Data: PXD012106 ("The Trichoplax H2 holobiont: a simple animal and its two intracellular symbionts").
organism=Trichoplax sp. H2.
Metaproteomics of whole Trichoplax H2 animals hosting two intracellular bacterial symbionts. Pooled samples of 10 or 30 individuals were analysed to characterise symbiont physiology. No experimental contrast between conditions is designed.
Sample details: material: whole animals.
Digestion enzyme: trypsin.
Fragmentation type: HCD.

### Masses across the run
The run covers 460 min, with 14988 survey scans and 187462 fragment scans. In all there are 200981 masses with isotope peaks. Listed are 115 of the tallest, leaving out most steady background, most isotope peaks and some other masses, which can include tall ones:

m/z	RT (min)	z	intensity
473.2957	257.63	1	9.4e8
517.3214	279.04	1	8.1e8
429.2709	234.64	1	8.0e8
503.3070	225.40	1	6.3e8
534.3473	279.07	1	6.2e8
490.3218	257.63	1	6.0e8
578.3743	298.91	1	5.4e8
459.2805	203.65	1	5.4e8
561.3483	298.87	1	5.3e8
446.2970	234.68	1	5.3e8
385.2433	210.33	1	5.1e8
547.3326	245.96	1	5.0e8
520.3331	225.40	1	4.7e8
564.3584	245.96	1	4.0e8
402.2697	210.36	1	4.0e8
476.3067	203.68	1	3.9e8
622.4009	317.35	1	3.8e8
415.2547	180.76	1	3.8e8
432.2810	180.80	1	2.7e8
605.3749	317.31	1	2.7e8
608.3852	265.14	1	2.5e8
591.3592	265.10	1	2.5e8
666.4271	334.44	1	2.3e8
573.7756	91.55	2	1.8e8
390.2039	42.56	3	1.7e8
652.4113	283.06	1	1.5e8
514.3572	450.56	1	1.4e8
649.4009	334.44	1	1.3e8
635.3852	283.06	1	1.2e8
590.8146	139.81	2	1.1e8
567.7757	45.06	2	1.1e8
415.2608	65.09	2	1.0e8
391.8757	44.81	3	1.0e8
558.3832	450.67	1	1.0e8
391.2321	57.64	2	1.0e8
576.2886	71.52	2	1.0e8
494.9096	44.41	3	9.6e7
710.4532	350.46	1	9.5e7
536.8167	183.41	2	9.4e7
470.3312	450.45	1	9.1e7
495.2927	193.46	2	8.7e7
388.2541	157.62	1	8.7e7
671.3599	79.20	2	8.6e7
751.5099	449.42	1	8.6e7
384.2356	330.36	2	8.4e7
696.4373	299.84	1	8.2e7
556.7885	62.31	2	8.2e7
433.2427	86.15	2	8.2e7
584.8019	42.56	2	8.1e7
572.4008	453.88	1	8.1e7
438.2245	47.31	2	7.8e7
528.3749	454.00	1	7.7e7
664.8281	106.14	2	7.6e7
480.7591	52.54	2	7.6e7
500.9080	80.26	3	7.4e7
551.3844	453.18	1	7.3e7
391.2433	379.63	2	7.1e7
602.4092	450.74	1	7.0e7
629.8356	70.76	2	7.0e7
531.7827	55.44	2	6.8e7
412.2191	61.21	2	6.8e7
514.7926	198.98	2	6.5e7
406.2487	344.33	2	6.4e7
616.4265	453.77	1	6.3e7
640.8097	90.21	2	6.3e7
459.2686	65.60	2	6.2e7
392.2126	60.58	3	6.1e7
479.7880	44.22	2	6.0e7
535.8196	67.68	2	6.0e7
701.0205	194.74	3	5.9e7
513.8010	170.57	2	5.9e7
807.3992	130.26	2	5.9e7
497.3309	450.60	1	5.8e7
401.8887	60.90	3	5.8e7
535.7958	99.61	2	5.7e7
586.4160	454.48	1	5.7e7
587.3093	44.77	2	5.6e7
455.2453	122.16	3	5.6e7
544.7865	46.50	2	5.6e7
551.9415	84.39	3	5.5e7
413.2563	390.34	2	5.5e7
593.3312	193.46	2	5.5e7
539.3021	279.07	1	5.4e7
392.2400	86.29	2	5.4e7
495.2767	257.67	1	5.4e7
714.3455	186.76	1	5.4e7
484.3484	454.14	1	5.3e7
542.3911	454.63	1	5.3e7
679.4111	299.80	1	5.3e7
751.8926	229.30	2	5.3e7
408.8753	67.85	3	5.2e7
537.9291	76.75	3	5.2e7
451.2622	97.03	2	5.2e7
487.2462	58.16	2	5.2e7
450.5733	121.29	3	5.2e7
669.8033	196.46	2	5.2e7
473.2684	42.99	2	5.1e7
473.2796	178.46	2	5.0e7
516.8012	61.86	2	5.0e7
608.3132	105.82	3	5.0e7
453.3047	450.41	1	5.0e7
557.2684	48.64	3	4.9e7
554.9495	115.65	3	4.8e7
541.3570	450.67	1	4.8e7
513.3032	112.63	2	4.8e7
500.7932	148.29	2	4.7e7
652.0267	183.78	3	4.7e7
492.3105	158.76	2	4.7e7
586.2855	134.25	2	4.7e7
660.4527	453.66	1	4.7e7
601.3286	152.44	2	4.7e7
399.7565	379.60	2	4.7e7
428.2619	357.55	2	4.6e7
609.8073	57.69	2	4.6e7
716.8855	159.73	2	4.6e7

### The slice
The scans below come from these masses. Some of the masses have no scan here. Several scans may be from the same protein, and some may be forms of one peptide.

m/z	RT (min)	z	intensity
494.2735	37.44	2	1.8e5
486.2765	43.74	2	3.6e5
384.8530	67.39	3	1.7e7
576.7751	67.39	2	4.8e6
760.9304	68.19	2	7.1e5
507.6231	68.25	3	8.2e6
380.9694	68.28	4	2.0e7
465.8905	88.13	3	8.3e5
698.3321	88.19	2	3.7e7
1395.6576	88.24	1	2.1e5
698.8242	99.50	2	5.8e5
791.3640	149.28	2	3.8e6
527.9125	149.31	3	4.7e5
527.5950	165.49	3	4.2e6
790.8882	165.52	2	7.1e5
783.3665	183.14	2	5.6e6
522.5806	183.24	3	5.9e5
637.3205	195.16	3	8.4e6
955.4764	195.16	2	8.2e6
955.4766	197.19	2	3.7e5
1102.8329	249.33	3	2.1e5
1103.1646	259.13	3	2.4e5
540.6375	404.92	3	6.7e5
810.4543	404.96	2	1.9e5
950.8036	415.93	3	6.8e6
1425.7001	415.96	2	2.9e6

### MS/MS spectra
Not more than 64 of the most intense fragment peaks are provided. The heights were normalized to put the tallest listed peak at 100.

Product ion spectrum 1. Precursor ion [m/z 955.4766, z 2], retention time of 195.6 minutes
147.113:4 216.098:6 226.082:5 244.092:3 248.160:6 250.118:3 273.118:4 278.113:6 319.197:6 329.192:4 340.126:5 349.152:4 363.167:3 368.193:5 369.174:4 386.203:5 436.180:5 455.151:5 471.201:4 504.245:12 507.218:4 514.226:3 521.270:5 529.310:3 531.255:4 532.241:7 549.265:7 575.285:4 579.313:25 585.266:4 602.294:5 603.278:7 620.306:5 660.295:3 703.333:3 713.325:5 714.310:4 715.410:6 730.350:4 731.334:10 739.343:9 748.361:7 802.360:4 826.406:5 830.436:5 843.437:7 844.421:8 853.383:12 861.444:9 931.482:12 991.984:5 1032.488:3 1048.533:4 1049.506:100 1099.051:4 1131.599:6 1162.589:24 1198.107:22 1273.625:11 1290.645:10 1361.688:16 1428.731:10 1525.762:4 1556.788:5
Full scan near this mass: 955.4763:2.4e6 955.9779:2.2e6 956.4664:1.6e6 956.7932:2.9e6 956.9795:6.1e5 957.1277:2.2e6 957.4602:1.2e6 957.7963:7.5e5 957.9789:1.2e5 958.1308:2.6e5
Match: LGTNYAQLPVNC(+57.02)PYATK
Confidence: very strong
Source protein: Catalase (TRIADDRAFT_63434, B3SC13, Trichoplax adhaerens)
Identified fragments: 147.113 (y1) | 248.160 (y2) | 319.197 (y3) | 579.313 (y5) | 739.343 (y6) | 853.383 (y7) | 1049.506 (y9) | 1162.589 (y10) | 1290.645 (y11) | 1361.688 (y12) | 386.203 (b4) | 549.265 (b5) | 620.306 (b6) | 748.361 (b7) | 861.444 (b8) | 1032.488 (y9-NH3) | 1273.625 (y11-NH3) | 368.193 (b4-H2O) | 369.174 (b4-NH3) | 531.255 (b5-H2O) | 532.241 (b5-NH3) | 602.294 (b6-H2O) | 603.278 (b6-NH3) | 730.350 (b7-H2O) | 731.334 (b7-NH3) | 843.437 (b8-H2O) | 844.421 (b8-NH3) | 521.270 (a5) | 216.098 (int. TN) | 250.118 (int. NY-CO) | 273.118 (int. GTN) | 278.113 (int. NY) | 349.152 (int. NYA) | 363.167 (int. YAQ) | 436.180 (int. GTNY) | 471.201 (int. PVNC(+57.02))

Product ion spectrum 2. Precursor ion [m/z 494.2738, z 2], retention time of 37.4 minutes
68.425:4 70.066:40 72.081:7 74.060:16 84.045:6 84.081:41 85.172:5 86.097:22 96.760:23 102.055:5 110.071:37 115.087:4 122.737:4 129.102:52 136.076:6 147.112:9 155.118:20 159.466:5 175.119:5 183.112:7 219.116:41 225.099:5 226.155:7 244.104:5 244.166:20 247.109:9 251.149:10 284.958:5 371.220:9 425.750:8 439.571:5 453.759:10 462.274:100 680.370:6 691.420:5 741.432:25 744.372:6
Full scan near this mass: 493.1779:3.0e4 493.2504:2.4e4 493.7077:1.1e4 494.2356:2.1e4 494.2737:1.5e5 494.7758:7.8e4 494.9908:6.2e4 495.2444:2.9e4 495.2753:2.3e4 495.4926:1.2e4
Match: M(+15.99)VLNRNPK
Confidence: strong
Source protein: Catalase (TRIADDRAFT_63434, B3SC13, Trichoplax adhaerens)
Identified fragments: 147.112 (y1) | 244.166 (y2) | 741.432 (y6) | 371.220 (y6++) | 247.109 (b2) | 744.372 (b6) | 129.102 (y1-H2O) | 226.155 (y2-H2O) | 183.112 (b2-CH4SO) | 219.116 (a2) | 462.274 (parent-CH4SO++) | 70.066 (immonium P) | 72.081 (immonium V) | 84.081 (immonium K-NH3) | 86.097 (immonium L/I)

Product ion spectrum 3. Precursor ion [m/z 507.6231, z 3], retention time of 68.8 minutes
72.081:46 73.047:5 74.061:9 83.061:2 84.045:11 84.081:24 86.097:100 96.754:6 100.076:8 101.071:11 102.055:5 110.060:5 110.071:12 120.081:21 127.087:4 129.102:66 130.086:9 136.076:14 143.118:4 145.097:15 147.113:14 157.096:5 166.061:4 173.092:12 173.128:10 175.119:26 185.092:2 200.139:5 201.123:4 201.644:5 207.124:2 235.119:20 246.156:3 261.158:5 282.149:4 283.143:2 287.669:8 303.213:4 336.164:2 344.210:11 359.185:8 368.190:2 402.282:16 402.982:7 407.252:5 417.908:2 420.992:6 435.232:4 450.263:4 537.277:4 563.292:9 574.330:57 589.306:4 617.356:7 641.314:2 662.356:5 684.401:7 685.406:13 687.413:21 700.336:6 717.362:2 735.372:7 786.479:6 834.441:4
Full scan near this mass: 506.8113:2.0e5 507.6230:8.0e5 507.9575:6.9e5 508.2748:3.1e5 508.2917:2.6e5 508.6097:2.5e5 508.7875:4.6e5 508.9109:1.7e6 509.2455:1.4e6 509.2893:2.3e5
Match: ATPHTVQVIGDVKR
Confidence: very strong
Source protein: Catalase (TRIADDRAFT_63434, B3SC13, Trichoplax adhaerens)
Identified fragments: 175.119 (y1) | 303.213 (y2) | 402.282 (y3) | 201.644 (y3++) | 574.330 (y5) | 287.669 (y5++) | 687.413 (y6) | 344.210 (y6++) | 786.479 (y7) | 417.908 (y11+++) | 450.263 (y12+++) | 173.092 (b2) | 735.372 (b7) | 368.190 (b7++) | 834.441 (b8) | 617.356 (y11-H2O++) | 589.306 (b6-H2O) | 717.362 (b7-H2O) | 359.185 (b7-H2O++) | 145.097 (a2) | 173.128 (int. TV-CO) | 201.123 (int. TV) | 207.124 (int. PH-CO) | 235.119 (int. PH) | 336.164 (int. TPH) | 435.232 (int. PHTV) | 563.292 (int. PHTVQ) | 662.356 (int. PHTVQV) | 72.081 (immonium V) | 74.061 (immonium T) | 84.045 (immonium Q-NH3) | 84.081 (immonium K-NH3) | 86.097 (immonium L/I) | 101.071 (immonium Q) | 110.071 (immonium H)

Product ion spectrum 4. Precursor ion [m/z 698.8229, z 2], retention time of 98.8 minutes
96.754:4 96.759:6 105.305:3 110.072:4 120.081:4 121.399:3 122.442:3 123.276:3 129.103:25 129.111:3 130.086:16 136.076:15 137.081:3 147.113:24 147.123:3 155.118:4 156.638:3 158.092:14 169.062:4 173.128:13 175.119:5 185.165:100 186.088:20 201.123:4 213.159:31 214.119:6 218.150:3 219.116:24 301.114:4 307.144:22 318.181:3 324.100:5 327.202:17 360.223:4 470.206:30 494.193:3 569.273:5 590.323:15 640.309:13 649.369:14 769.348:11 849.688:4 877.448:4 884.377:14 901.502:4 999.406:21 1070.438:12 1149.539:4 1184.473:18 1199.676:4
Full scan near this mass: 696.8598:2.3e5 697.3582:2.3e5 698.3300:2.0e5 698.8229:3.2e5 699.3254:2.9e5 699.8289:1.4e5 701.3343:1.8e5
Match: LVNADN(+0.98)EAVYC(+57.02)K
Confidence: very strong
Source protein: Catalase (TRIADDRAFT_63434, B3SC13, Trichoplax adhaerens)
Identified fragments: 147.113 (y1) | 307.144 (y2) | 470.206 (y3) | 569.273 (y4) | 640.309 (y5) | 769.348 (y6) | 884.377 (y7) | 999.406 (y8) | 1070.438 (y9) | 1184.473 (y10) | 213.159 (b2) | 327.202 (b3) | 129.103 (y1-H2O) | 130.086 (y1-NH3) | 185.165 (a2) | 158.092 (int. NA-CO) | 186.088 (int. NA) | 214.119 (int. VN) | 301.114 (int. NAD) | 324.100 (int. YC(+57.02)) | 136.076 (immonium Y) | 137.081 (immonium Y iso1)

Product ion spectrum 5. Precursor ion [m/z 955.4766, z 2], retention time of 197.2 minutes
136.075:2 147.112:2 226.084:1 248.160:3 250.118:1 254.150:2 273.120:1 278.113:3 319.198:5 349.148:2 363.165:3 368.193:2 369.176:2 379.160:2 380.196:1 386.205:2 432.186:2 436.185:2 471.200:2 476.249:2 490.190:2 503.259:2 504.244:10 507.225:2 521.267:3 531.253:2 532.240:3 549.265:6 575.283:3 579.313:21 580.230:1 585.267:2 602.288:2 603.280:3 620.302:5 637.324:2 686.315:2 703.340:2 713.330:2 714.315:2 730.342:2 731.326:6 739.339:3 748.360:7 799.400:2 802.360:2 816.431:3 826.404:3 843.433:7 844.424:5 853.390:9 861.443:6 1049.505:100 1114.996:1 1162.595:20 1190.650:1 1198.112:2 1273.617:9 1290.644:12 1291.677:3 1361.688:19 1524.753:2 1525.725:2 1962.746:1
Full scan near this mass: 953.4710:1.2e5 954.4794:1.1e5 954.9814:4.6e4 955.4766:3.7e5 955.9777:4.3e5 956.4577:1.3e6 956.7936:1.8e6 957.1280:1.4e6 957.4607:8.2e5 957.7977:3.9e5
Same precursor as scan 1, but 2 min later. Shared peaks include that scan's y3, y5, y6, y7, y9, y10, y11 and y12.
Match: LGTNYAQLPVNC(+57.02)PYATK
Confidence: very strong
Source protein: Catalase (TRIADDRAFT_63434, B3SC13, Trichoplax adhaerens)
Identified fragments: 147.112 (y1) | 248.160 (y2) | 319.198 (y3) | 579.313 (y5) | 739.339 (y6) | 853.390 (y7) | 1049.505 (y9) | 1162.595 (y10) | 1290.644 (y11) | 1361.688 (y12) | 1524.753 (y13) | 386.205 (b4) | 549.265 (b5) | 620.302 (b6) | 748.360 (b7) | 861.443 (b8) | 1273.617 (y11-NH3) | 254.150 (b3-H2O) | 368.193 (b4-H2O) | 369.176 (b4-NH3) | 531.253 (b5-H2O) | 532.240 (b5-NH3) | 602.288 (b6-H2O) | 603.280 (b6-NH3) | 730.342 (b7-H2O) | 731.326 (b7-NH3) | 843.433 (b8-H2O) | 844.424 (b8-NH3) | 521.267 (a5) | 250.118 (int. NY-CO) | 273.120 (int. GTN) | 278.113 (int. NY) | 349.148 (int. NYA) | 363.165 (int. YAQ) | 379.160 (int. TNY) | 436.185 (int. GTNY) | 471.200 (int. PVNC(+57.02)) | 476.249 (int. YAQL) | 136.075 (immonium Y)

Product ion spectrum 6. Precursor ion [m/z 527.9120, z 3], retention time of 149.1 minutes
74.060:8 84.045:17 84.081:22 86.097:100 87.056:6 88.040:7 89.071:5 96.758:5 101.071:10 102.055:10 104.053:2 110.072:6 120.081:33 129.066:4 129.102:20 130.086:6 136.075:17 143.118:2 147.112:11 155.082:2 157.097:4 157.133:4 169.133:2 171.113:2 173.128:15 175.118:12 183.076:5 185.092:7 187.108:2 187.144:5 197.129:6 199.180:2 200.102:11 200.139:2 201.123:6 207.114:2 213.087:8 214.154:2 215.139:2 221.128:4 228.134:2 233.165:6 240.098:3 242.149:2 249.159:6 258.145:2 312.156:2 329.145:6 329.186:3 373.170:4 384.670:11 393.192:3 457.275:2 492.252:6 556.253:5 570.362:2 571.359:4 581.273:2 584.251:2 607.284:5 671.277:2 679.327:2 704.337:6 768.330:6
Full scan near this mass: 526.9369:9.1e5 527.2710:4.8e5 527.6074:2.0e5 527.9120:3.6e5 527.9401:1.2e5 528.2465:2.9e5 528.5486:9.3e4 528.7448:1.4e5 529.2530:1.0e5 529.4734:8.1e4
Match: AQEISGLDPDYAM(+15.99)R
Confidence: very strong
Source protein: Catalase (TRIADDRAFT_63434, B3SC13, Trichoplax adhaerens)
Identified fragments: 175.118 (y1) | 393.192 (y3) | 556.253 (y4) | 671.277 (y5) | 768.330 (y6) | 384.670 (y6++) | 200.102 (b2) | 329.145 (b3) | 492.252 (y4-CH4SO) | 607.284 (y5-CH4SO) | 704.337 (y6-CH4SO) | 183.076 (b2-NH3) | 258.145 (int. ISG) | 373.170 (int. SGLD) | 84.045 (immonium E-H2O) | 86.097 (immonium L/I) | 88.040 (immonium D) | 101.071 (immonium Q) | 102.055 (immonium E) | 104.053 (immonium M) | 136.075 (immonium Y)

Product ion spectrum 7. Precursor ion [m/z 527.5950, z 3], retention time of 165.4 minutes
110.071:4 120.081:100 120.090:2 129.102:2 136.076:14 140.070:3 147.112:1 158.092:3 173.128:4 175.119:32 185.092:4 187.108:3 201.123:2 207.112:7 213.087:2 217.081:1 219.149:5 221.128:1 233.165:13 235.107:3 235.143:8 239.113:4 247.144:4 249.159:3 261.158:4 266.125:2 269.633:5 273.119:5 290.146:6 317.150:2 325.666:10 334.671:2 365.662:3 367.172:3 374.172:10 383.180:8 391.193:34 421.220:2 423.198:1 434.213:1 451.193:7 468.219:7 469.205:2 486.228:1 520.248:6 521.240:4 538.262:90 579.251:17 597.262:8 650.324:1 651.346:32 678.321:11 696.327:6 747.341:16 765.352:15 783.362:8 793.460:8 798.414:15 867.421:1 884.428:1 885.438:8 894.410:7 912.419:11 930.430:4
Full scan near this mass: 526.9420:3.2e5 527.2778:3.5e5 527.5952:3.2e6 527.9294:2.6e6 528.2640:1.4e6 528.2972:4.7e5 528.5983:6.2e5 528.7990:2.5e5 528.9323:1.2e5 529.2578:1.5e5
Match: ETTHQVSFLFTDR
Confidence: very strong
Source protein: Catalase (TRIADDRAFT_63434, B3SC13, Trichoplax adhaerens)
Identified fragments: 175.119 (y1) | 290.146 (y2) | 391.193 (y3) | 538.262 (y4) | 269.633 (y4++) | 651.346 (y5) | 798.414 (y6) | 885.438 (y7) | 469.205 (b4) | 235.107 (b4++) | 597.262 (b5) | 696.327 (b6) | 783.362 (b7) | 930.430 (b8) | 158.092 (y1-NH3) | 273.119 (y2-NH3) | 520.248 (y4-H2O) | 521.240 (y4-NH3) | 213.087 (b2-H2O) | 451.193 (b4-H2O) | 579.251 (b5-H2O) | 678.321 (b6-H2O) | 765.352 (b7-H2O) | 383.180 (b7-H2O++) | 912.419 (b8-H2O) | 187.108 (int. VS) | 217.081 (int. TD) | 233.165 (int. FL-CO) | 239.113 (int. TH) | 261.158 (int. FL) | 266.125 (int. HQ) | 367.172 (int. THQ) | 468.219 (int. TTHQ) | 110.071 (immonium H) | 120.081 (immonium F)

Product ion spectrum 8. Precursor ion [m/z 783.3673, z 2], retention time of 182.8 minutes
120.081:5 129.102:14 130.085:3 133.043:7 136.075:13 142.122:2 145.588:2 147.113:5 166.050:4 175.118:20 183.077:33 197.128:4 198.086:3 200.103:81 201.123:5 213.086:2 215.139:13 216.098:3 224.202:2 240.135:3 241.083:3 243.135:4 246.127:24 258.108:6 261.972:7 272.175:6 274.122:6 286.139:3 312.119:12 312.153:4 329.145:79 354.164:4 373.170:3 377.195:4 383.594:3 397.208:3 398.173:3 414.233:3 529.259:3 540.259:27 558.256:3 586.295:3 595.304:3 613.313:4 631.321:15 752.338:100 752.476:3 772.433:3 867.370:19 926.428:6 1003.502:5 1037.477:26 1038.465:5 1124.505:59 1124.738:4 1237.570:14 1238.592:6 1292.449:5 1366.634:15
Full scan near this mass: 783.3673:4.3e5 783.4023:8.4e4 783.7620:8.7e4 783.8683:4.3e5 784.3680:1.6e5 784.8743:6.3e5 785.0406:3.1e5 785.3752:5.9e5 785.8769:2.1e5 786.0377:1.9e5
Against scan 6, the neutral mass is about 15.99 Da lighter. The peaks in common include that scan's b2, b3 and y1. Moved by the same mass: that scan's y3 to 377.195, y4 to 540.259, y6 to 752.338.
Match: AQEISGLDPDYAMR
Confidence: very strong
Source protein: Catalase (TRIADDRAFT_63434, B3SC13, Trichoplax adhaerens)
Identified fragments: 175.118 (y1) | 377.195 (y3) | 540.259 (y4) | 752.338 (y6) | 867.370 (y7) | 1037.477 (y9) | 1124.505 (y10) | 1237.570 (y11) | 1366.634 (y12) | 200.103 (b2) | 329.145 (b3) | 529.259 (b5) | 183.077 (b2-NH3) | 312.119 (b3-NH3) | 201.123 (int. IS) | 213.086 (int. DP) | 215.139 (int. EI-CO) | 243.135 (int. EI) | 258.108 (int. QE) | 286.139 (int. GLD) | 373.170 (int. SGLD) | 136.075 (immonium Y)

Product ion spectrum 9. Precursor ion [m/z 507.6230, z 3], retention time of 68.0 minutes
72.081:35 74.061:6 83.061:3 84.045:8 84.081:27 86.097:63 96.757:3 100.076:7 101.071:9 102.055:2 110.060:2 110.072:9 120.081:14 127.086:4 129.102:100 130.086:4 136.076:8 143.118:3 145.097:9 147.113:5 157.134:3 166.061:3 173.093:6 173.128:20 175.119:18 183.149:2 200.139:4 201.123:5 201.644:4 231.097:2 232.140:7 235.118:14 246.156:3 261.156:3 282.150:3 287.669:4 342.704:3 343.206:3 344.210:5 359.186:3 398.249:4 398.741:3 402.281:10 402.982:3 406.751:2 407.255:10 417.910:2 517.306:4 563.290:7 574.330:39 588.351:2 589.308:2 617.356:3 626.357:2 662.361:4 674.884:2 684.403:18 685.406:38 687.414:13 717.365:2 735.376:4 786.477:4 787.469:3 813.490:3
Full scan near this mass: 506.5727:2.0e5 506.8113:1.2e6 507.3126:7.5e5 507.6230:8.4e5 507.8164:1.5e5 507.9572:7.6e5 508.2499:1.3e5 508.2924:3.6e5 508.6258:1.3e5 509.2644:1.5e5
Same precursor as scan 3. Recurring here: that scan's y3, y3++, y5, y5++, y6, y6++, y7 and y11+++.
Match: ATPHTVQVIGDVKR
Confidence: very strong
Source protein: Catalase (TRIADDRAFT_63434, B3SC13, Trichoplax adhaerens)
Identified fragments: 175.119 (y1) | 402.281 (y3) | 201.644 (y3++) | 517.306 (y4) | 574.330 (y5) | 287.669 (y5++) | 687.414 (y6) | 344.210 (y6++) | 786.477 (y7) | 626.357 (y11++) | 417.910 (y11+++) | 674.884 (y12++) | 173.093 (b2) | 735.376 (b7) | 617.356 (y11-H2O++) | 589.308 (b6-H2O) | 717.365 (b7-H2O) | 359.186 (b7-H2O++) | 145.097 (a2) | 563.290 (int. PHTVQ) | 662.361 (int. PHTVQV) | 72.081 (immonium V) | 74.061 (immonium T) | 84.045 (immonium Q-NH3) | 84.081 (immonium K-NH3) | 86.097 (immonium L/I) | 101.071 (immonium Q) | 110.072 (immonium H)

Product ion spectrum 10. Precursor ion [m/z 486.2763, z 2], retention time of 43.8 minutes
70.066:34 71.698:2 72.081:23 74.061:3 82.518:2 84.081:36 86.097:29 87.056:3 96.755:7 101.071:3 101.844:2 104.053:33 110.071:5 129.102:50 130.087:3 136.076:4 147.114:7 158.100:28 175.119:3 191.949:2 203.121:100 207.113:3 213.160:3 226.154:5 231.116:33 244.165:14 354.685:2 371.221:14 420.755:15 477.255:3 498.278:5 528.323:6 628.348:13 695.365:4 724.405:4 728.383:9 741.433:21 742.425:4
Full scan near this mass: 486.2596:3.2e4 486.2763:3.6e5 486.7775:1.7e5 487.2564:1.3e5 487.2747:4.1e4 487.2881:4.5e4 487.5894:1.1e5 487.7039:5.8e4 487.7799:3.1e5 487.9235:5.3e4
Against scan 2, the neutral mass is about 16.00 Da lighter. The peaks in common include scan 2's y1, y2, y6 and y6++. Shifted by that mass: that scan's b2 to 231.116, b6 to 728.383.
Match: MVLNRNPK
Confidence: very strong
Source protein: Catalase (TRIADDRAFT_63434, B3SC13, Trichoplax adhaerens)
Identified fragments: 147.114 (y1) | 244.165 (y2) | 628.348 (y5) | 741.433 (y6) | 371.221 (y6++) | 420.755 (y7++) | 231.116 (b2) | 728.383 (b6) | 129.102 (y1-H2O) | 130.087 (y1-NH3) | 226.154 (y2-H2O) | 724.405 (y6-NH3) | 203.121 (a2) | 213.160 (int. VL) | 498.278 (int. LNRN) | 70.066 (immonium P) | 72.081 (immonium V) | 84.081 (immonium K-NH3) | 86.097 (immonium L/I) | 87.056 (immonium N) | 104.053 (immonium M)

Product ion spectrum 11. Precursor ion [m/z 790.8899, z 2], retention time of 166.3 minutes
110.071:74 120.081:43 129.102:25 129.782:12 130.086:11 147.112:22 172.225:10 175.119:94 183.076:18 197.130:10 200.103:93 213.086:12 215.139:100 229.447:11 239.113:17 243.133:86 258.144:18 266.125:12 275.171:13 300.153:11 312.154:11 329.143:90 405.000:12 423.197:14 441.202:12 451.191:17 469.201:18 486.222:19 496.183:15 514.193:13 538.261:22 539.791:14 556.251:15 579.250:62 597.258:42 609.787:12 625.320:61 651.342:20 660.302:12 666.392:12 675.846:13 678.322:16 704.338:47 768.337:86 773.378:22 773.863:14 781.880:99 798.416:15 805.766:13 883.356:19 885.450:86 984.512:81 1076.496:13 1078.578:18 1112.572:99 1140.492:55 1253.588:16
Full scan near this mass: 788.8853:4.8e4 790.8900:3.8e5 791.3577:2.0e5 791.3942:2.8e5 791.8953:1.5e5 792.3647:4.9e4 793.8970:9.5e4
Same neutral mass as scan 7, at another charge. The peaks in common include scan 7's b4, b5, y1, y4, y5, y6 and y7.
Match: ETTHQVSFLFTDR
Confidence: very strong
Source protein: Catalase (TRIADDRAFT_63434, B3SC13, Trichoplax adhaerens)
Identified fragments: 175.119 (y1) | 538.261 (y4) | 651.342 (y5) | 798.416 (y6) | 885.450 (y7) | 984.512 (y8) | 1112.572 (y9) | 625.320 (y10++) | 675.846 (y11++) | 469.201 (b4) | 597.258 (b5) | 213.086 (b2-H2O) | 451.191 (b4-H2O) | 579.250 (b5-H2O) | 678.322 (b6-H2O) | 781.880 (parent-H2O++) | 239.113 (int. TH) | 266.125 (int. HQ) | 110.071 (immonium H) | 120.081 (immonium F)

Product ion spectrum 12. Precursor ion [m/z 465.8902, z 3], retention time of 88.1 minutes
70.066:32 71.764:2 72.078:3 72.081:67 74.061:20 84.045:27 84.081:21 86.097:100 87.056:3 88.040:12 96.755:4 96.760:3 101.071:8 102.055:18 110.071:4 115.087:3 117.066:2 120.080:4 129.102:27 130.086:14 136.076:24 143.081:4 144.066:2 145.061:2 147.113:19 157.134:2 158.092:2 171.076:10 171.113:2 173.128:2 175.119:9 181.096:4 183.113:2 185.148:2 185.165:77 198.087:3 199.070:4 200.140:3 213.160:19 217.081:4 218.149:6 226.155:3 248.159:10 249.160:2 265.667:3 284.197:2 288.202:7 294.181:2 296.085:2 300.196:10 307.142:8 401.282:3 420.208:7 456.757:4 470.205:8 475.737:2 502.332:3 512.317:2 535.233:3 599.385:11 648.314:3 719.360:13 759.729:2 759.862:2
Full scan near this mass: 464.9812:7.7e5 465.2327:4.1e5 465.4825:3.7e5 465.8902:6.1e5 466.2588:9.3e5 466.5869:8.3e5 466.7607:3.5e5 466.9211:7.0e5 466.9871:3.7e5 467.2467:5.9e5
Compared with scan 4, the neutral mass is about 0.98 Da lighter. The peaks in common include that scan's b2, y1, y2 and y3.
Match: LVNADNEAVYC(+57.02)K
Confidence: strong
Source protein: Catalase (TRIADDRAFT_63434, B3SC13, Trichoplax adhaerens)
Identified fragments: 147.113 (y1) | 74.061 (y1++) | 307.142 (y2) | 470.205 (y3) | 535.233 (y9++) | 213.160 (b2) | 129.102 (y1-H2O) | 130.086 (y1-NH3) | 185.165 (a2) | 171.113 (int. AV) | 72.081 (immonium V) | 84.045 (immonium E-H2O) | 84.081 (immonium K-NH3) | 86.097 (immonium L/I) | 87.056 (immonium N) | 88.040 (immonium D) | 102.055 (immonium E) | 136.076 (immonium Y)
Probable co-eluting peptide: VIALDGDTK, 2+, precursor 466.26. Ions: 248.159 (y2) | 284.197 (b3) | 420.208 (y4) | 648.314 (y6) | 719.360 (y7)

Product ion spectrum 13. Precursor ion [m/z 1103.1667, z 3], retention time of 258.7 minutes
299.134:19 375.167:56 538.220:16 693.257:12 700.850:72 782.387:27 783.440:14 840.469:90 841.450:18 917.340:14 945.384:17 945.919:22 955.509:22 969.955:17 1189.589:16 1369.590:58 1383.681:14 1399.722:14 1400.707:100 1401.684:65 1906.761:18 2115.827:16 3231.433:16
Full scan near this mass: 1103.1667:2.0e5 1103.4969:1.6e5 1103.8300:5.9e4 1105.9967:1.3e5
Match: DGPQTFNDNHSGVPNYYPNSFN(+0.98)GPIANVNR picked at isotope +1
Confidence: weak
Source protein: Catalase (TRIADDRAFT_63434, B3SC13, Trichoplax adhaerens), if the peptide is right
Identified fragments: 783.440 (y7) | 840.469 (y8) | 955.509 (y9) | 1189.589 (y11) | 1400.707 (y13) | 700.850 (y13++) | 782.387 (y14++) | 1369.590 (b13) | 1906.761 (b17) | 1383.681 (y13-NH3) | 945.384 (b17-NH3++) | 299.134 (int. PNS) | 375.167 (int. PNY)

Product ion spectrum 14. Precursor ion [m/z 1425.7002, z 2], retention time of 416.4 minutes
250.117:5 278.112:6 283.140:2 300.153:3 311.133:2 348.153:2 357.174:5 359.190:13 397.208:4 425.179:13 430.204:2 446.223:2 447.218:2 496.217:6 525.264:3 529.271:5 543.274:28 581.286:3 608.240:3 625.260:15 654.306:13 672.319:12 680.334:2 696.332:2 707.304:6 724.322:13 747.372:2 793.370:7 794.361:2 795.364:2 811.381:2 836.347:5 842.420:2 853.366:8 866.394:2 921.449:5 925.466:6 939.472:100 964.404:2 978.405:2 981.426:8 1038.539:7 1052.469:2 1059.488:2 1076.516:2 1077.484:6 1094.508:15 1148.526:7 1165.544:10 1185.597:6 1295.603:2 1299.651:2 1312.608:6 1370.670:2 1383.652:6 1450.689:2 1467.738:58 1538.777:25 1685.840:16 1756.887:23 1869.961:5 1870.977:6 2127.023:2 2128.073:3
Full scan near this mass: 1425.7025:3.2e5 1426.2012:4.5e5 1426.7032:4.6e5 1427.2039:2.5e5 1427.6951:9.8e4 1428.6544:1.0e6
Match: NYFAEVEQIAFAPANFVPGIEPSPDK
Confidence: very strong
Source protein: Catalase (TRIADDRAFT_63434, B3SC13, Trichoplax adhaerens)
Identified fragments: 359.190 (y3) | 446.223 (y4) | 543.274 (y5) | 672.319 (y6) | 842.420 (y8) | 939.472 (y9) | 1038.539 (y10) | 1185.597 (y11) | 1299.651 (y12) | 1467.738 (y14) | 1538.777 (y15) | 1685.840 (y16) | 1756.887 (y17) | 1869.961 (y18) | 278.112 (b2) | 425.179 (b3) | 496.217 (b4) | 625.260 (b5) | 724.322 (b6) | 853.366 (b7) | 981.426 (b8) | 1094.508 (b9) | 1165.544 (b10) | 1312.608 (b11) | 1383.652 (b12) | 525.264 (y5-H2O) | 654.306 (y6-H2O) | 707.304 (b6-NH3) | 836.347 (b7-NH3) | 964.404 (b8-NH3) | 1077.484 (b9-NH3) | 1148.526 (b10-NH3) | 250.117 (a2) | 696.332 (a6) | 283.140 (int. PAN) | 300.153 (int. AEV) | 348.153 (int. FAE) | 357.174 (int. VEQ) | 397.208 (int. PGIE) | 430.204 (int. PANF) | 447.218 (int. FAEV) | 529.271 (int. PANFV) | 581.286 (int. PGIEPS) | 1870.977 (y18 iso1)

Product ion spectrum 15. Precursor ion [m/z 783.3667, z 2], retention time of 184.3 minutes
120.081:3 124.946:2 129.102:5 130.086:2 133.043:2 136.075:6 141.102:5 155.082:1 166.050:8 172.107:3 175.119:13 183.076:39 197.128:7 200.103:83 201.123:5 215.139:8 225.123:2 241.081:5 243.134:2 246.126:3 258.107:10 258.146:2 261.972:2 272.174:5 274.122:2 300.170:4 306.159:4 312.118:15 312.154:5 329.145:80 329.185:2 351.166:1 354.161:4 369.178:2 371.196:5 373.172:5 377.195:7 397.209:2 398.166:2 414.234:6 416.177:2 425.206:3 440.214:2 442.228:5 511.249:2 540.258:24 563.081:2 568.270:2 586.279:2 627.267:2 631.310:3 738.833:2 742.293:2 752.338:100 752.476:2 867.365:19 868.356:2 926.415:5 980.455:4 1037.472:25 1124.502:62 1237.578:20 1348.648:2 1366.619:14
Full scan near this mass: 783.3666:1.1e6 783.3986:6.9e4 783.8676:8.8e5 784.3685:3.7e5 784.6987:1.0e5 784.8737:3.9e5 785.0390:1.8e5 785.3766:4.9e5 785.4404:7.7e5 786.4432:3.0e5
The same precursor as scan 8, but 2 min later. Recurring here: scan 8's y3, y4, y6, y7, y9, y10, y11 and y12.
Match: AQEISGLDPDYAMR
Confidence: very strong
Source protein: Catalase (TRIADDRAFT_63434, B3SC13, Trichoplax adhaerens)
Identified fragments: 175.119 (y1) | 306.159 (y2) | 377.195 (y3) | 540.258 (y4) | 752.338 (y6) | 867.365 (y7) | 980.455 (y8) | 1037.472 (y9) | 1124.502 (y10) | 1237.578 (y11) | 1366.619 (y12) | 200.103 (b2) | 329.145 (b3) | 442.228 (b4) | 586.279 (b6) | 183.076 (b2-NH3) | 312.118 (b3-NH3) | 425.206 (b4-NH3) | 511.249 (b5-H2O) | 568.270 (b6-H2O) | 172.107 (a2) | 414.234 (a4) | 201.123 (int. IS) | 215.139 (int. EI-CO) | 225.123 (int. EI-H2O) | 243.134 (int. EI) | 258.107 (int. QE) | 258.146 (int. ISG) | 373.172 (int. SGLD) | 136.075 (immonium Y)

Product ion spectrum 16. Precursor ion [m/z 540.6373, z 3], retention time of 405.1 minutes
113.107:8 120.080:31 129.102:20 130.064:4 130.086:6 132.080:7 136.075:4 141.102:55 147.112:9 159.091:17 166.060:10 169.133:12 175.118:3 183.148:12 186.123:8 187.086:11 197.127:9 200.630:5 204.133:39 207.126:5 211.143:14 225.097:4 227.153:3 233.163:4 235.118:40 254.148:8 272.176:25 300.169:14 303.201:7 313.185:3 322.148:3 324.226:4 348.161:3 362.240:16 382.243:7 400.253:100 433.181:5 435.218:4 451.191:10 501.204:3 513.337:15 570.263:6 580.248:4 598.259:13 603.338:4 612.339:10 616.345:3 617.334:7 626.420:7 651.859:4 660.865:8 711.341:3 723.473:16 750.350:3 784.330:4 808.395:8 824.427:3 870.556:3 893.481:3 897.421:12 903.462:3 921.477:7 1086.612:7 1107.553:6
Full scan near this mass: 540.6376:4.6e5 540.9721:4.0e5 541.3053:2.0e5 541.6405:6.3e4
Match: IWPHSEFPLIPVGK
Confidence: very strong
Source protein: Catalase (TRIADDRAFT_63434, B3SC13, Trichoplax adhaerens)
Identified fragments: 147.112 (y1) | 204.133 (y2) | 303.201 (y3) | 400.253 (y4) | 200.630 (y4++) | 513.337 (y5) | 626.420 (y6) | 723.473 (y7) | 362.240 (y7++) | 1086.612 (y10) | 612.339 (y11++) | 660.865 (y12++) | 300.169 (b2) | 750.350 (b6) | 897.421 (b7) | 1107.553 (b9) | 129.102 (y1-H2O) | 130.086 (y1-NH3) | 186.123 (y2-H2O) | 382.243 (y4-H2O) | 603.338 (y11-H2O++) | 651.859 (y12-H2O++) | 272.176 (a2) | 169.133 (int. PV-CO) | 183.148 (int. PL-CO) | 197.127 (int. PV) | 211.143 (int. PL) | 225.097 (int. HS) | 235.118 (int. PH) | 254.148 (int. PVG) | 322.148 (int. PHS) | 324.226 (int. PLI) | 451.191 (int. PHSE) | 501.204 (int. HSEF) | 598.259 (int. PHSEF) | 120.080 (immonium F) | 159.091 (immonium W)

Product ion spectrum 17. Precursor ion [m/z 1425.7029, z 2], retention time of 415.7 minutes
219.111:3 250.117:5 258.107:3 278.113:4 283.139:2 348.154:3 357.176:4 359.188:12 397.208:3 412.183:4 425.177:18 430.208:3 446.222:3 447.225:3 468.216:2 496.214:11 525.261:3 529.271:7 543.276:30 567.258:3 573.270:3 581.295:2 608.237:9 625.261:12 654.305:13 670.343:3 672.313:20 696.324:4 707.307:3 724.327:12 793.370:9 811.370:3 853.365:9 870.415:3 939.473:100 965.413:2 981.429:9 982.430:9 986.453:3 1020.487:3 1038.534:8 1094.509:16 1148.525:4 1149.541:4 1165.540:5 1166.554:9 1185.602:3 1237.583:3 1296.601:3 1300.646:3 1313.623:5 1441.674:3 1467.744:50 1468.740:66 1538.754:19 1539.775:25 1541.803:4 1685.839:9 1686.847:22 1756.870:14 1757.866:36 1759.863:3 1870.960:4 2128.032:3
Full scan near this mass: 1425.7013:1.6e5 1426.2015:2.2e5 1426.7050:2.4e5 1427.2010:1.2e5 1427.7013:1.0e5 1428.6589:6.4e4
The same precursor as scan 14. The peaks in common include scan 14's y6, y9, y10, y11, y14, y15, y16 and y17.
Match: NYFAEVEQIAFAPANFVPGIEPSPDK
Confidence: very strong
Source protein: Catalase (TRIADDRAFT_63434, B3SC13, Trichoplax adhaerens)
Identified fragments: 359.188 (y3) | 446.222 (y4) | 543.276 (y5) | 672.313 (y6) | 939.473 (y9) | 1038.534 (y10) | 1185.602 (y11) | 1467.744 (y14) | 1538.754 (y15) | 1685.839 (y16) | 1756.870 (y17) | 278.113 (b2) | 425.177 (b3) | 496.214 (b4) | 625.261 (b5) | 724.327 (b6) | 853.365 (b7) | 981.429 (b8) | 1094.509 (b9) | 1165.540 (b10) | 525.261 (y5-H2O) | 654.305 (y6-H2O) | 870.415 (y17-NH3++) | 608.237 (b5-NH3) | 707.307 (b6-NH3) | 1148.525 (b10-NH3) | 250.117 (a2) | 219.111 (int. FA) | 258.107 (int. EQ) | 283.139 (int. PAN) | 348.154 (int. FAE) | 357.176 (int. VEQ) | 430.208 (int. PANF) | 529.271 (int. PANFV) | 982.430 (b8 iso1) | 1468.740 (y14 iso1)

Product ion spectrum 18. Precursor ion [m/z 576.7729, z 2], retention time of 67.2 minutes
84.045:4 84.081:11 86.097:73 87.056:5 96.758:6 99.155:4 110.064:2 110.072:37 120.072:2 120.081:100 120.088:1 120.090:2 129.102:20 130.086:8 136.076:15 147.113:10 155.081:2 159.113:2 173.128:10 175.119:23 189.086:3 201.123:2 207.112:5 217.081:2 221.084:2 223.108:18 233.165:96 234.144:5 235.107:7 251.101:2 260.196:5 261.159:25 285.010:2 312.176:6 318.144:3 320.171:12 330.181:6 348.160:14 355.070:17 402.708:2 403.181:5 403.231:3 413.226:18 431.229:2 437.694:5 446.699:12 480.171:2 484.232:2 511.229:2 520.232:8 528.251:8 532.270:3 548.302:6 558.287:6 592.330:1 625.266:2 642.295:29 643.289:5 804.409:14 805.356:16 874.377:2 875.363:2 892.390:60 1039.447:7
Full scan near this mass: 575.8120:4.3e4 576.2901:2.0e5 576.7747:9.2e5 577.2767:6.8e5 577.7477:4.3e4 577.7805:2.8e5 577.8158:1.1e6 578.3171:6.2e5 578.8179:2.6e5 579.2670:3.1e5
Match: LFSYNDTHR
Confidence: very strong
Source protein: Catalase (TRIADDRAFT_63434, B3SC13, Trichoplax adhaerens)
Identified fragments: 175.119 (y1) | 312.176 (y2) | 413.226 (y3) | 528.251 (y4) | 642.295 (y5) | 805.356 (y6) | 403.181 (y6++) | 892.390 (y7) | 446.699 (y7++) | 1039.447 (y8) | 520.232 (y8++) | 261.159 (b2) | 511.229 (y4-NH3) | 625.266 (y5-NH3) | 874.377 (y7-H2O) | 875.363 (y7-NH3) | 437.694 (y7-H2O++) | 330.181 (b3-H2O) | 233.165 (a2) | 189.086 (int. DT-CO) | 207.112 (int. FS-CO) | 217.081 (int. DT) | 223.108 (int. SY-CO) | 235.107 (int. FS) | 251.101 (int. SY) | 480.171 (int. SYND) | 86.097 (immonium L/I) | 87.056 (immonium N) | 110.072 (immonium H) | 120.081 (immonium F) | 136.076 (immonium Y)

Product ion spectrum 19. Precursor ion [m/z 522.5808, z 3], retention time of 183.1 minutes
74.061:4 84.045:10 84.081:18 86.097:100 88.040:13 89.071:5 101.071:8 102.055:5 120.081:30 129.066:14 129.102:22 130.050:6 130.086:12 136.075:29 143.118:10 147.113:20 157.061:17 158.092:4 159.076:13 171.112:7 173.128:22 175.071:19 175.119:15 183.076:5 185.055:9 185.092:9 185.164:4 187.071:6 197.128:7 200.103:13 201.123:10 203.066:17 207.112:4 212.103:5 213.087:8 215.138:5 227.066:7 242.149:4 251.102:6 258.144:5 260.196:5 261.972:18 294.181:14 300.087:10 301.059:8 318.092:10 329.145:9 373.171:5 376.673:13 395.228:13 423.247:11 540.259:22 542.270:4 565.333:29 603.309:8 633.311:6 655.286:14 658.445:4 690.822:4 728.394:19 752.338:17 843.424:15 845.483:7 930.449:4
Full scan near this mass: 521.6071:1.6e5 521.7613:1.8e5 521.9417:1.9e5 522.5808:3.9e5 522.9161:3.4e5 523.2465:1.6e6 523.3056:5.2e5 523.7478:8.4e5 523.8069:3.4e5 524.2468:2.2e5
Same neutral mass as scan 8, at another charge and at about the same time. Recurring here: that scan's b2, b3, y1, y4 and y6.
Match: AQEISGLDPDYAMR
Confidence: strong
Source protein: Catalase (TRIADDRAFT_63434, B3SC13, Trichoplax adhaerens)
Identified fragments: 175.119 (y1) | 540.259 (y4) | 655.286 (y5) | 752.338 (y6) | 376.673 (y6++) | 200.103 (b2) | 329.145 (b3) | 158.092 (y1-NH3) | 183.076 (b2-NH3) | 258.144 (int. ISG) | 373.171 (int. SGLD) | 84.045 (immonium E-H2O) | 86.097 (immonium L/I) | 88.040 (immonium D) | 101.071 (immonium Q) | 102.055 (immonium E) | 136.075 (immonium Y)

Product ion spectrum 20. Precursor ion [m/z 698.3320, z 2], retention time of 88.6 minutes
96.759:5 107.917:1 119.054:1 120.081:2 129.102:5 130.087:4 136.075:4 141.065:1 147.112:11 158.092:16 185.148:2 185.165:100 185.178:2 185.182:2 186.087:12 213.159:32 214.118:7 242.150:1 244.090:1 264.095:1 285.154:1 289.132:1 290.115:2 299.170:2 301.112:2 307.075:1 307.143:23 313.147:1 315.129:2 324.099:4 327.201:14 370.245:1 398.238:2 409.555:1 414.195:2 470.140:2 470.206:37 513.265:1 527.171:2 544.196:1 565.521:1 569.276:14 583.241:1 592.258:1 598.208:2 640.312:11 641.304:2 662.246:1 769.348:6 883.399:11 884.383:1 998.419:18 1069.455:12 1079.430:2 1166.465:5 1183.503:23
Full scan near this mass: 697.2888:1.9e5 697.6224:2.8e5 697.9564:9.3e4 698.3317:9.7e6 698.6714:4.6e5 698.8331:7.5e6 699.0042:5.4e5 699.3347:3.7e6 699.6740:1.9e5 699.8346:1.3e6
The same neutral mass as scan 12, at another charge. Shared peaks include that scan's b2, y1, y2 and y3.
Match: LVNADNEAVYC(+57.02)K
Confidence: very strong
Source protein: Catalase (TRIADDRAFT_63434, B3SC13, Trichoplax adhaerens)
Identified fragments: 147.112 (y1) | 307.143 (y2) | 470.206 (y3) | 569.276 (y4) | 640.312 (y5) | 769.348 (y6) | 883.399 (y7) | 998.419 (y8) | 1069.455 (y9) | 1183.503 (y10) | 592.258 (y10++) | 213.159 (b2) | 327.201 (b3) | 398.238 (b4) | 513.265 (b5) | 129.102 (y1-H2O) | 130.087 (y1-NH3) | 289.132 (y2-H2O) | 290.115 (y2-NH3) | 1166.465 (y10-NH3) | 185.165 (a2) | 370.245 (a4) | 158.092 (int. NA-CO) | 186.087 (int. NA) | 214.118 (int. VN) | 244.090 (int. NE) | 285.154 (int. VNA) | 301.112 (int. NAD) | 315.129 (int. NEA) | 324.099 (int. YC(+57.02)) | 414.195 (int. NEAV) | 136.075 (immonium Y)

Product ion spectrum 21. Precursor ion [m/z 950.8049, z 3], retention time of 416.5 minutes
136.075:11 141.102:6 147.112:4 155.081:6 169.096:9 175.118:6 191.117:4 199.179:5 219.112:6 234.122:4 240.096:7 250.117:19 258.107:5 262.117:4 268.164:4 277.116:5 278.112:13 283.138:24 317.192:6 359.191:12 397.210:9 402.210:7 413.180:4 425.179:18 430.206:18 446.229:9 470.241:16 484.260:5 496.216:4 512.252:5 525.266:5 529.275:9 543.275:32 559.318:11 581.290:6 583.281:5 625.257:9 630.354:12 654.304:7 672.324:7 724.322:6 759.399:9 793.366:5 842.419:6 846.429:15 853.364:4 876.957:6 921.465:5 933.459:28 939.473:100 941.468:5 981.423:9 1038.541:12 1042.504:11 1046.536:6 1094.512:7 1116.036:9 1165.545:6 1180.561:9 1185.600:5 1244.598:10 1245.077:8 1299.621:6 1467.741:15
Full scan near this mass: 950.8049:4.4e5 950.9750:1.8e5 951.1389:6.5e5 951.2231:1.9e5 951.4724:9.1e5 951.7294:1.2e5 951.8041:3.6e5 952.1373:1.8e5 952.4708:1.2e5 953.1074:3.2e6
Same neutral mass as scan 17, in a different charge state. Recurring here: that scan's b9, b10, y3, y5, y9, y10, y11 and y14.
Match: NYFAEVEQIAFAPANFVPGIEPSPDK
Confidence: very strong
Source protein: Catalase (TRIADDRAFT_63434, B3SC13, Trichoplax adhaerens)
Identified fragments: 147.112 (y1) | 359.191 (y3) | 543.275 (y5) | 842.419 (y8) | 939.473 (y9) | 470.241 (y9++) | 1038.541 (y10) | 1185.600 (y11) | 1467.741 (y14) | 278.112 (b2) | 425.179 (b3) | 496.216 (b4) | 625.257 (b5) | 724.322 (b6) | 853.364 (b7) | 981.423 (b8) | 1094.512 (b9) | 1165.545 (b10) | 525.266 (y5-H2O) | 654.304 (y6-H2O) | 921.465 (y9-H2O) | 250.117 (a2) | 141.102 (int. AP-CO) | 155.081 (int. PG) | 169.096 (int. AP) | 191.117 (int. FA-CO) | 219.112 (int. FA) | 234.122 (int. NF-CO) | 240.096 (int. EQ-H2O) | 258.107 (int. EQ) | 262.117 (int. NF) | 268.164 (int. PGI) | 283.138 (int. PAN) | 430.206 (int. PANF) | 529.275 (int. PANFV) | 581.290 (int. PGIEPS) | 136.075 (immonium Y)

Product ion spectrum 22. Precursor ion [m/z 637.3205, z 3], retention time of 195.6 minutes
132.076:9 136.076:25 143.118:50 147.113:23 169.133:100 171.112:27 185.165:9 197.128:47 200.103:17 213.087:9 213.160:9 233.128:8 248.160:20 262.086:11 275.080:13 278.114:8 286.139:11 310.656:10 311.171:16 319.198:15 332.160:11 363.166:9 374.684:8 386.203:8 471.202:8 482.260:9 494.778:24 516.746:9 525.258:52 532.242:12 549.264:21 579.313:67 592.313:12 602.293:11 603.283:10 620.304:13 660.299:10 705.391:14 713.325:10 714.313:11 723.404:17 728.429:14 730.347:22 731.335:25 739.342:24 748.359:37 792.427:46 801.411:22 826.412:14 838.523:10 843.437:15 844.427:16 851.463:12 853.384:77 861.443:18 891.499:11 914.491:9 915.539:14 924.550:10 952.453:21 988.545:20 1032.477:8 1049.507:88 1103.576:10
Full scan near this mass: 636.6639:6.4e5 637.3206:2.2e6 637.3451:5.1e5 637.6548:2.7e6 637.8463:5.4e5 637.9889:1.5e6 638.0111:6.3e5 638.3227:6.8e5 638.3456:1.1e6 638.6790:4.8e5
The same neutral mass as scan 1, in a different charge state and at about the same time. Shared peaks include that scan's b8, y1, y2, y3, y5, y6, y7 and y9.
Match: LGTNYAQLPVNC(+57.02)PYATK
Confidence: very strong
Source protein: Catalase (TRIADDRAFT_63434, B3SC13, Trichoplax adhaerens)
Identified fragments: 147.113 (y1) | 248.160 (y2) | 319.198 (y3) | 482.260 (y4) | 579.313 (y5) | 739.342 (y6) | 853.384 (y7) | 952.453 (y8) | 1049.507 (y9) | 525.258 (y9++) | 171.112 (b2) | 386.203 (b4) | 549.264 (b5) | 620.304 (b6) | 748.359 (b7) | 861.443 (b8) | 1032.477 (y9-NH3) | 516.746 (y9-NH3++) | 532.242 (b5-NH3) | 602.293 (b6-H2O) | 730.347 (b7-H2O) | 731.335 (b7-NH3) | 843.437 (b8-H2O) | 844.427 (b8-NH3) | 143.118 (a2) | 169.133 (int. PV-CO) | 197.128 (int. PV) | 200.103 (int. AQ) | 275.080 (int. NC(+57.02)) | 278.114 (int. NY) | 311.171 (int. PVN) | 332.160 (int. PYA) | 363.166 (int. YAQ) | 471.202 (int. PVNC(+57.02)) | 136.076 (immonium Y)
Probable co-eluting peptide: GIDPVSLNM(+15.99)LAK, 2+, precursor 637.35. Ions: 286.139 (b3) | 592.313 (y5) | 705.391 (y6) | 792.427 (y7) | 891.499 (y8) | 988.545 (y9) | 1103.576 (y10)

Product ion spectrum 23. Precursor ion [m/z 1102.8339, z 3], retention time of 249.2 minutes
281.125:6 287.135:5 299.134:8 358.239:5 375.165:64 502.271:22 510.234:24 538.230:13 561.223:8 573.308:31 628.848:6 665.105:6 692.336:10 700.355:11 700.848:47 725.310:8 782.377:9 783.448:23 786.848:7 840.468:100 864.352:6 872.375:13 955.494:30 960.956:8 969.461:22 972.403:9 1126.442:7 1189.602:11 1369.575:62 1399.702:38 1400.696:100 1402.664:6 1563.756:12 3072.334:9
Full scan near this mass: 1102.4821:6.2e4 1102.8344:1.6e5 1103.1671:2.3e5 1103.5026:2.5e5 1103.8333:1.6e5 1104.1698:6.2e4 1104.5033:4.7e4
Match: DGPQTFNDNHSGVPNYYPNSFN(+0.98)GPIANVNR
Confidence: strong
Source protein: Catalase (TRIADDRAFT_63434, B3SC13, Trichoplax adhaerens)
Identified fragments: 502.271 (y4) | 573.308 (y5) | 783.448 (y7) | 840.468 (y8) | 955.494 (y9) | 1189.602 (y11) | 1400.696 (y13) | 700.848 (y13++) | 1563.756 (y14) | 782.377 (y14++) | 969.461 (y17++) | 1126.442 (b10) | 1369.575 (b13) | 872.375 (b16++) | 692.336 (y13-NH3++) | 960.956 (y17-NH3++) | 725.310 (b14-NH3++) | 281.125 (int. PNS-H2O) | 299.134 (int. PNS) | 375.165 (int. PNY) | 538.230 (int. PNYY)

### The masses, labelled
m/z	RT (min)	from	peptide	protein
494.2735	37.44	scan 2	M(+15.99)VLNRNPK	Catalase (B3SC13)
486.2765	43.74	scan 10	MVLNRNPK	Catalase (B3SC13)
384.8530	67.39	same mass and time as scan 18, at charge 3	LFSYNDTHR	Catalase (B3SC13)
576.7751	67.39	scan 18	LFSYNDTHR	Catalase (B3SC13)
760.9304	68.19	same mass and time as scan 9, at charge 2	ATPHTVQVIGDVKR	Catalase (B3SC13)
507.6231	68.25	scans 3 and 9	ATPHTVQVIGDVKR	Catalase (B3SC13)
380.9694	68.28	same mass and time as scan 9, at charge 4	ATPHTVQVIGDVKR	Catalase (B3SC13)
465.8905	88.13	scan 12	LVNADNEAVYC(+57.02)K	Catalase (B3SC13)
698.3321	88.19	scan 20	LVNADNEAVYC(+57.02)K	Catalase (B3SC13)
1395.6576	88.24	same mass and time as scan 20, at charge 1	LVNADNEAVYC(+57.02)K	Catalase (B3SC13)
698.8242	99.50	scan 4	LVNADN(+0.98)EAVYC(+57.02)K	Catalase (B3SC13)
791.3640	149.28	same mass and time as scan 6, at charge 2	AQEISGLDPDYAM(+15.99)R	Catalase (B3SC13)
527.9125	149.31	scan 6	AQEISGLDPDYAM(+15.99)R	Catalase (B3SC13)
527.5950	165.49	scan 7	ETTHQVSFLFTDR	Catalase (B3SC13)
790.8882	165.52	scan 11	ETTHQVSFLFTDR	Catalase (B3SC13)
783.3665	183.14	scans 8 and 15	AQEISGLDPDYAMR	Catalase (B3SC13)
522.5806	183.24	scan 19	AQEISGLDPDYAMR	Catalase (B3SC13)
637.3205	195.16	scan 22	LGTNYAQLPVNC(+57.02)PYATK	Catalase (B3SC13)
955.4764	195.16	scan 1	LGTNYAQLPVNC(+57.02)PYATK	Catalase (B3SC13)
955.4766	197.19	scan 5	LGTNYAQLPVNC(+57.02)PYATK	Catalase (B3SC13)
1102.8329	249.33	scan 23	DGPQTFNDNHSGVPNYYPNSFN(+0.98)GPIANVNR	Catalase (B3SC13)
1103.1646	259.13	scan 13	DGPQTFNDNHSGVPNYYPNSFN(+0.98)GPIANVNR picked at isotope +1 (uncertain)	Catalase (B3SC13), if the peptide is right
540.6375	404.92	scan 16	IWPHSEFPLIPVGK	Catalase (B3SC13)
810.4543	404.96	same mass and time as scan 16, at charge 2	IWPHSEFPLIPVGK	Catalase (B3SC13)
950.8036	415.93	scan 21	NYFAEVEQIAFAPANFVPGIEPSPDK	Catalase (B3SC13)
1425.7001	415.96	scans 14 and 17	NYFAEVEQIAFAPANFVPGIEPSPDK	Catalase (B3SC13)

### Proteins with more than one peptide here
- Scans 1, 2, 3, 4, 5, 6, 7, 8, 9, 10, 11, 12, 14, 15, 16, 17, 18, 19, 20, 21, 22 and 23: 10 peptides of Catalase (TRIADDRAFT_63434, B3SC13, Trichoplax adhaerens). These scans cover residues 189-201, 220-231, 248-261, 300-347, 353-361, 364-380 and 387-430 of its 506 residues. Scan 13 may belong here too.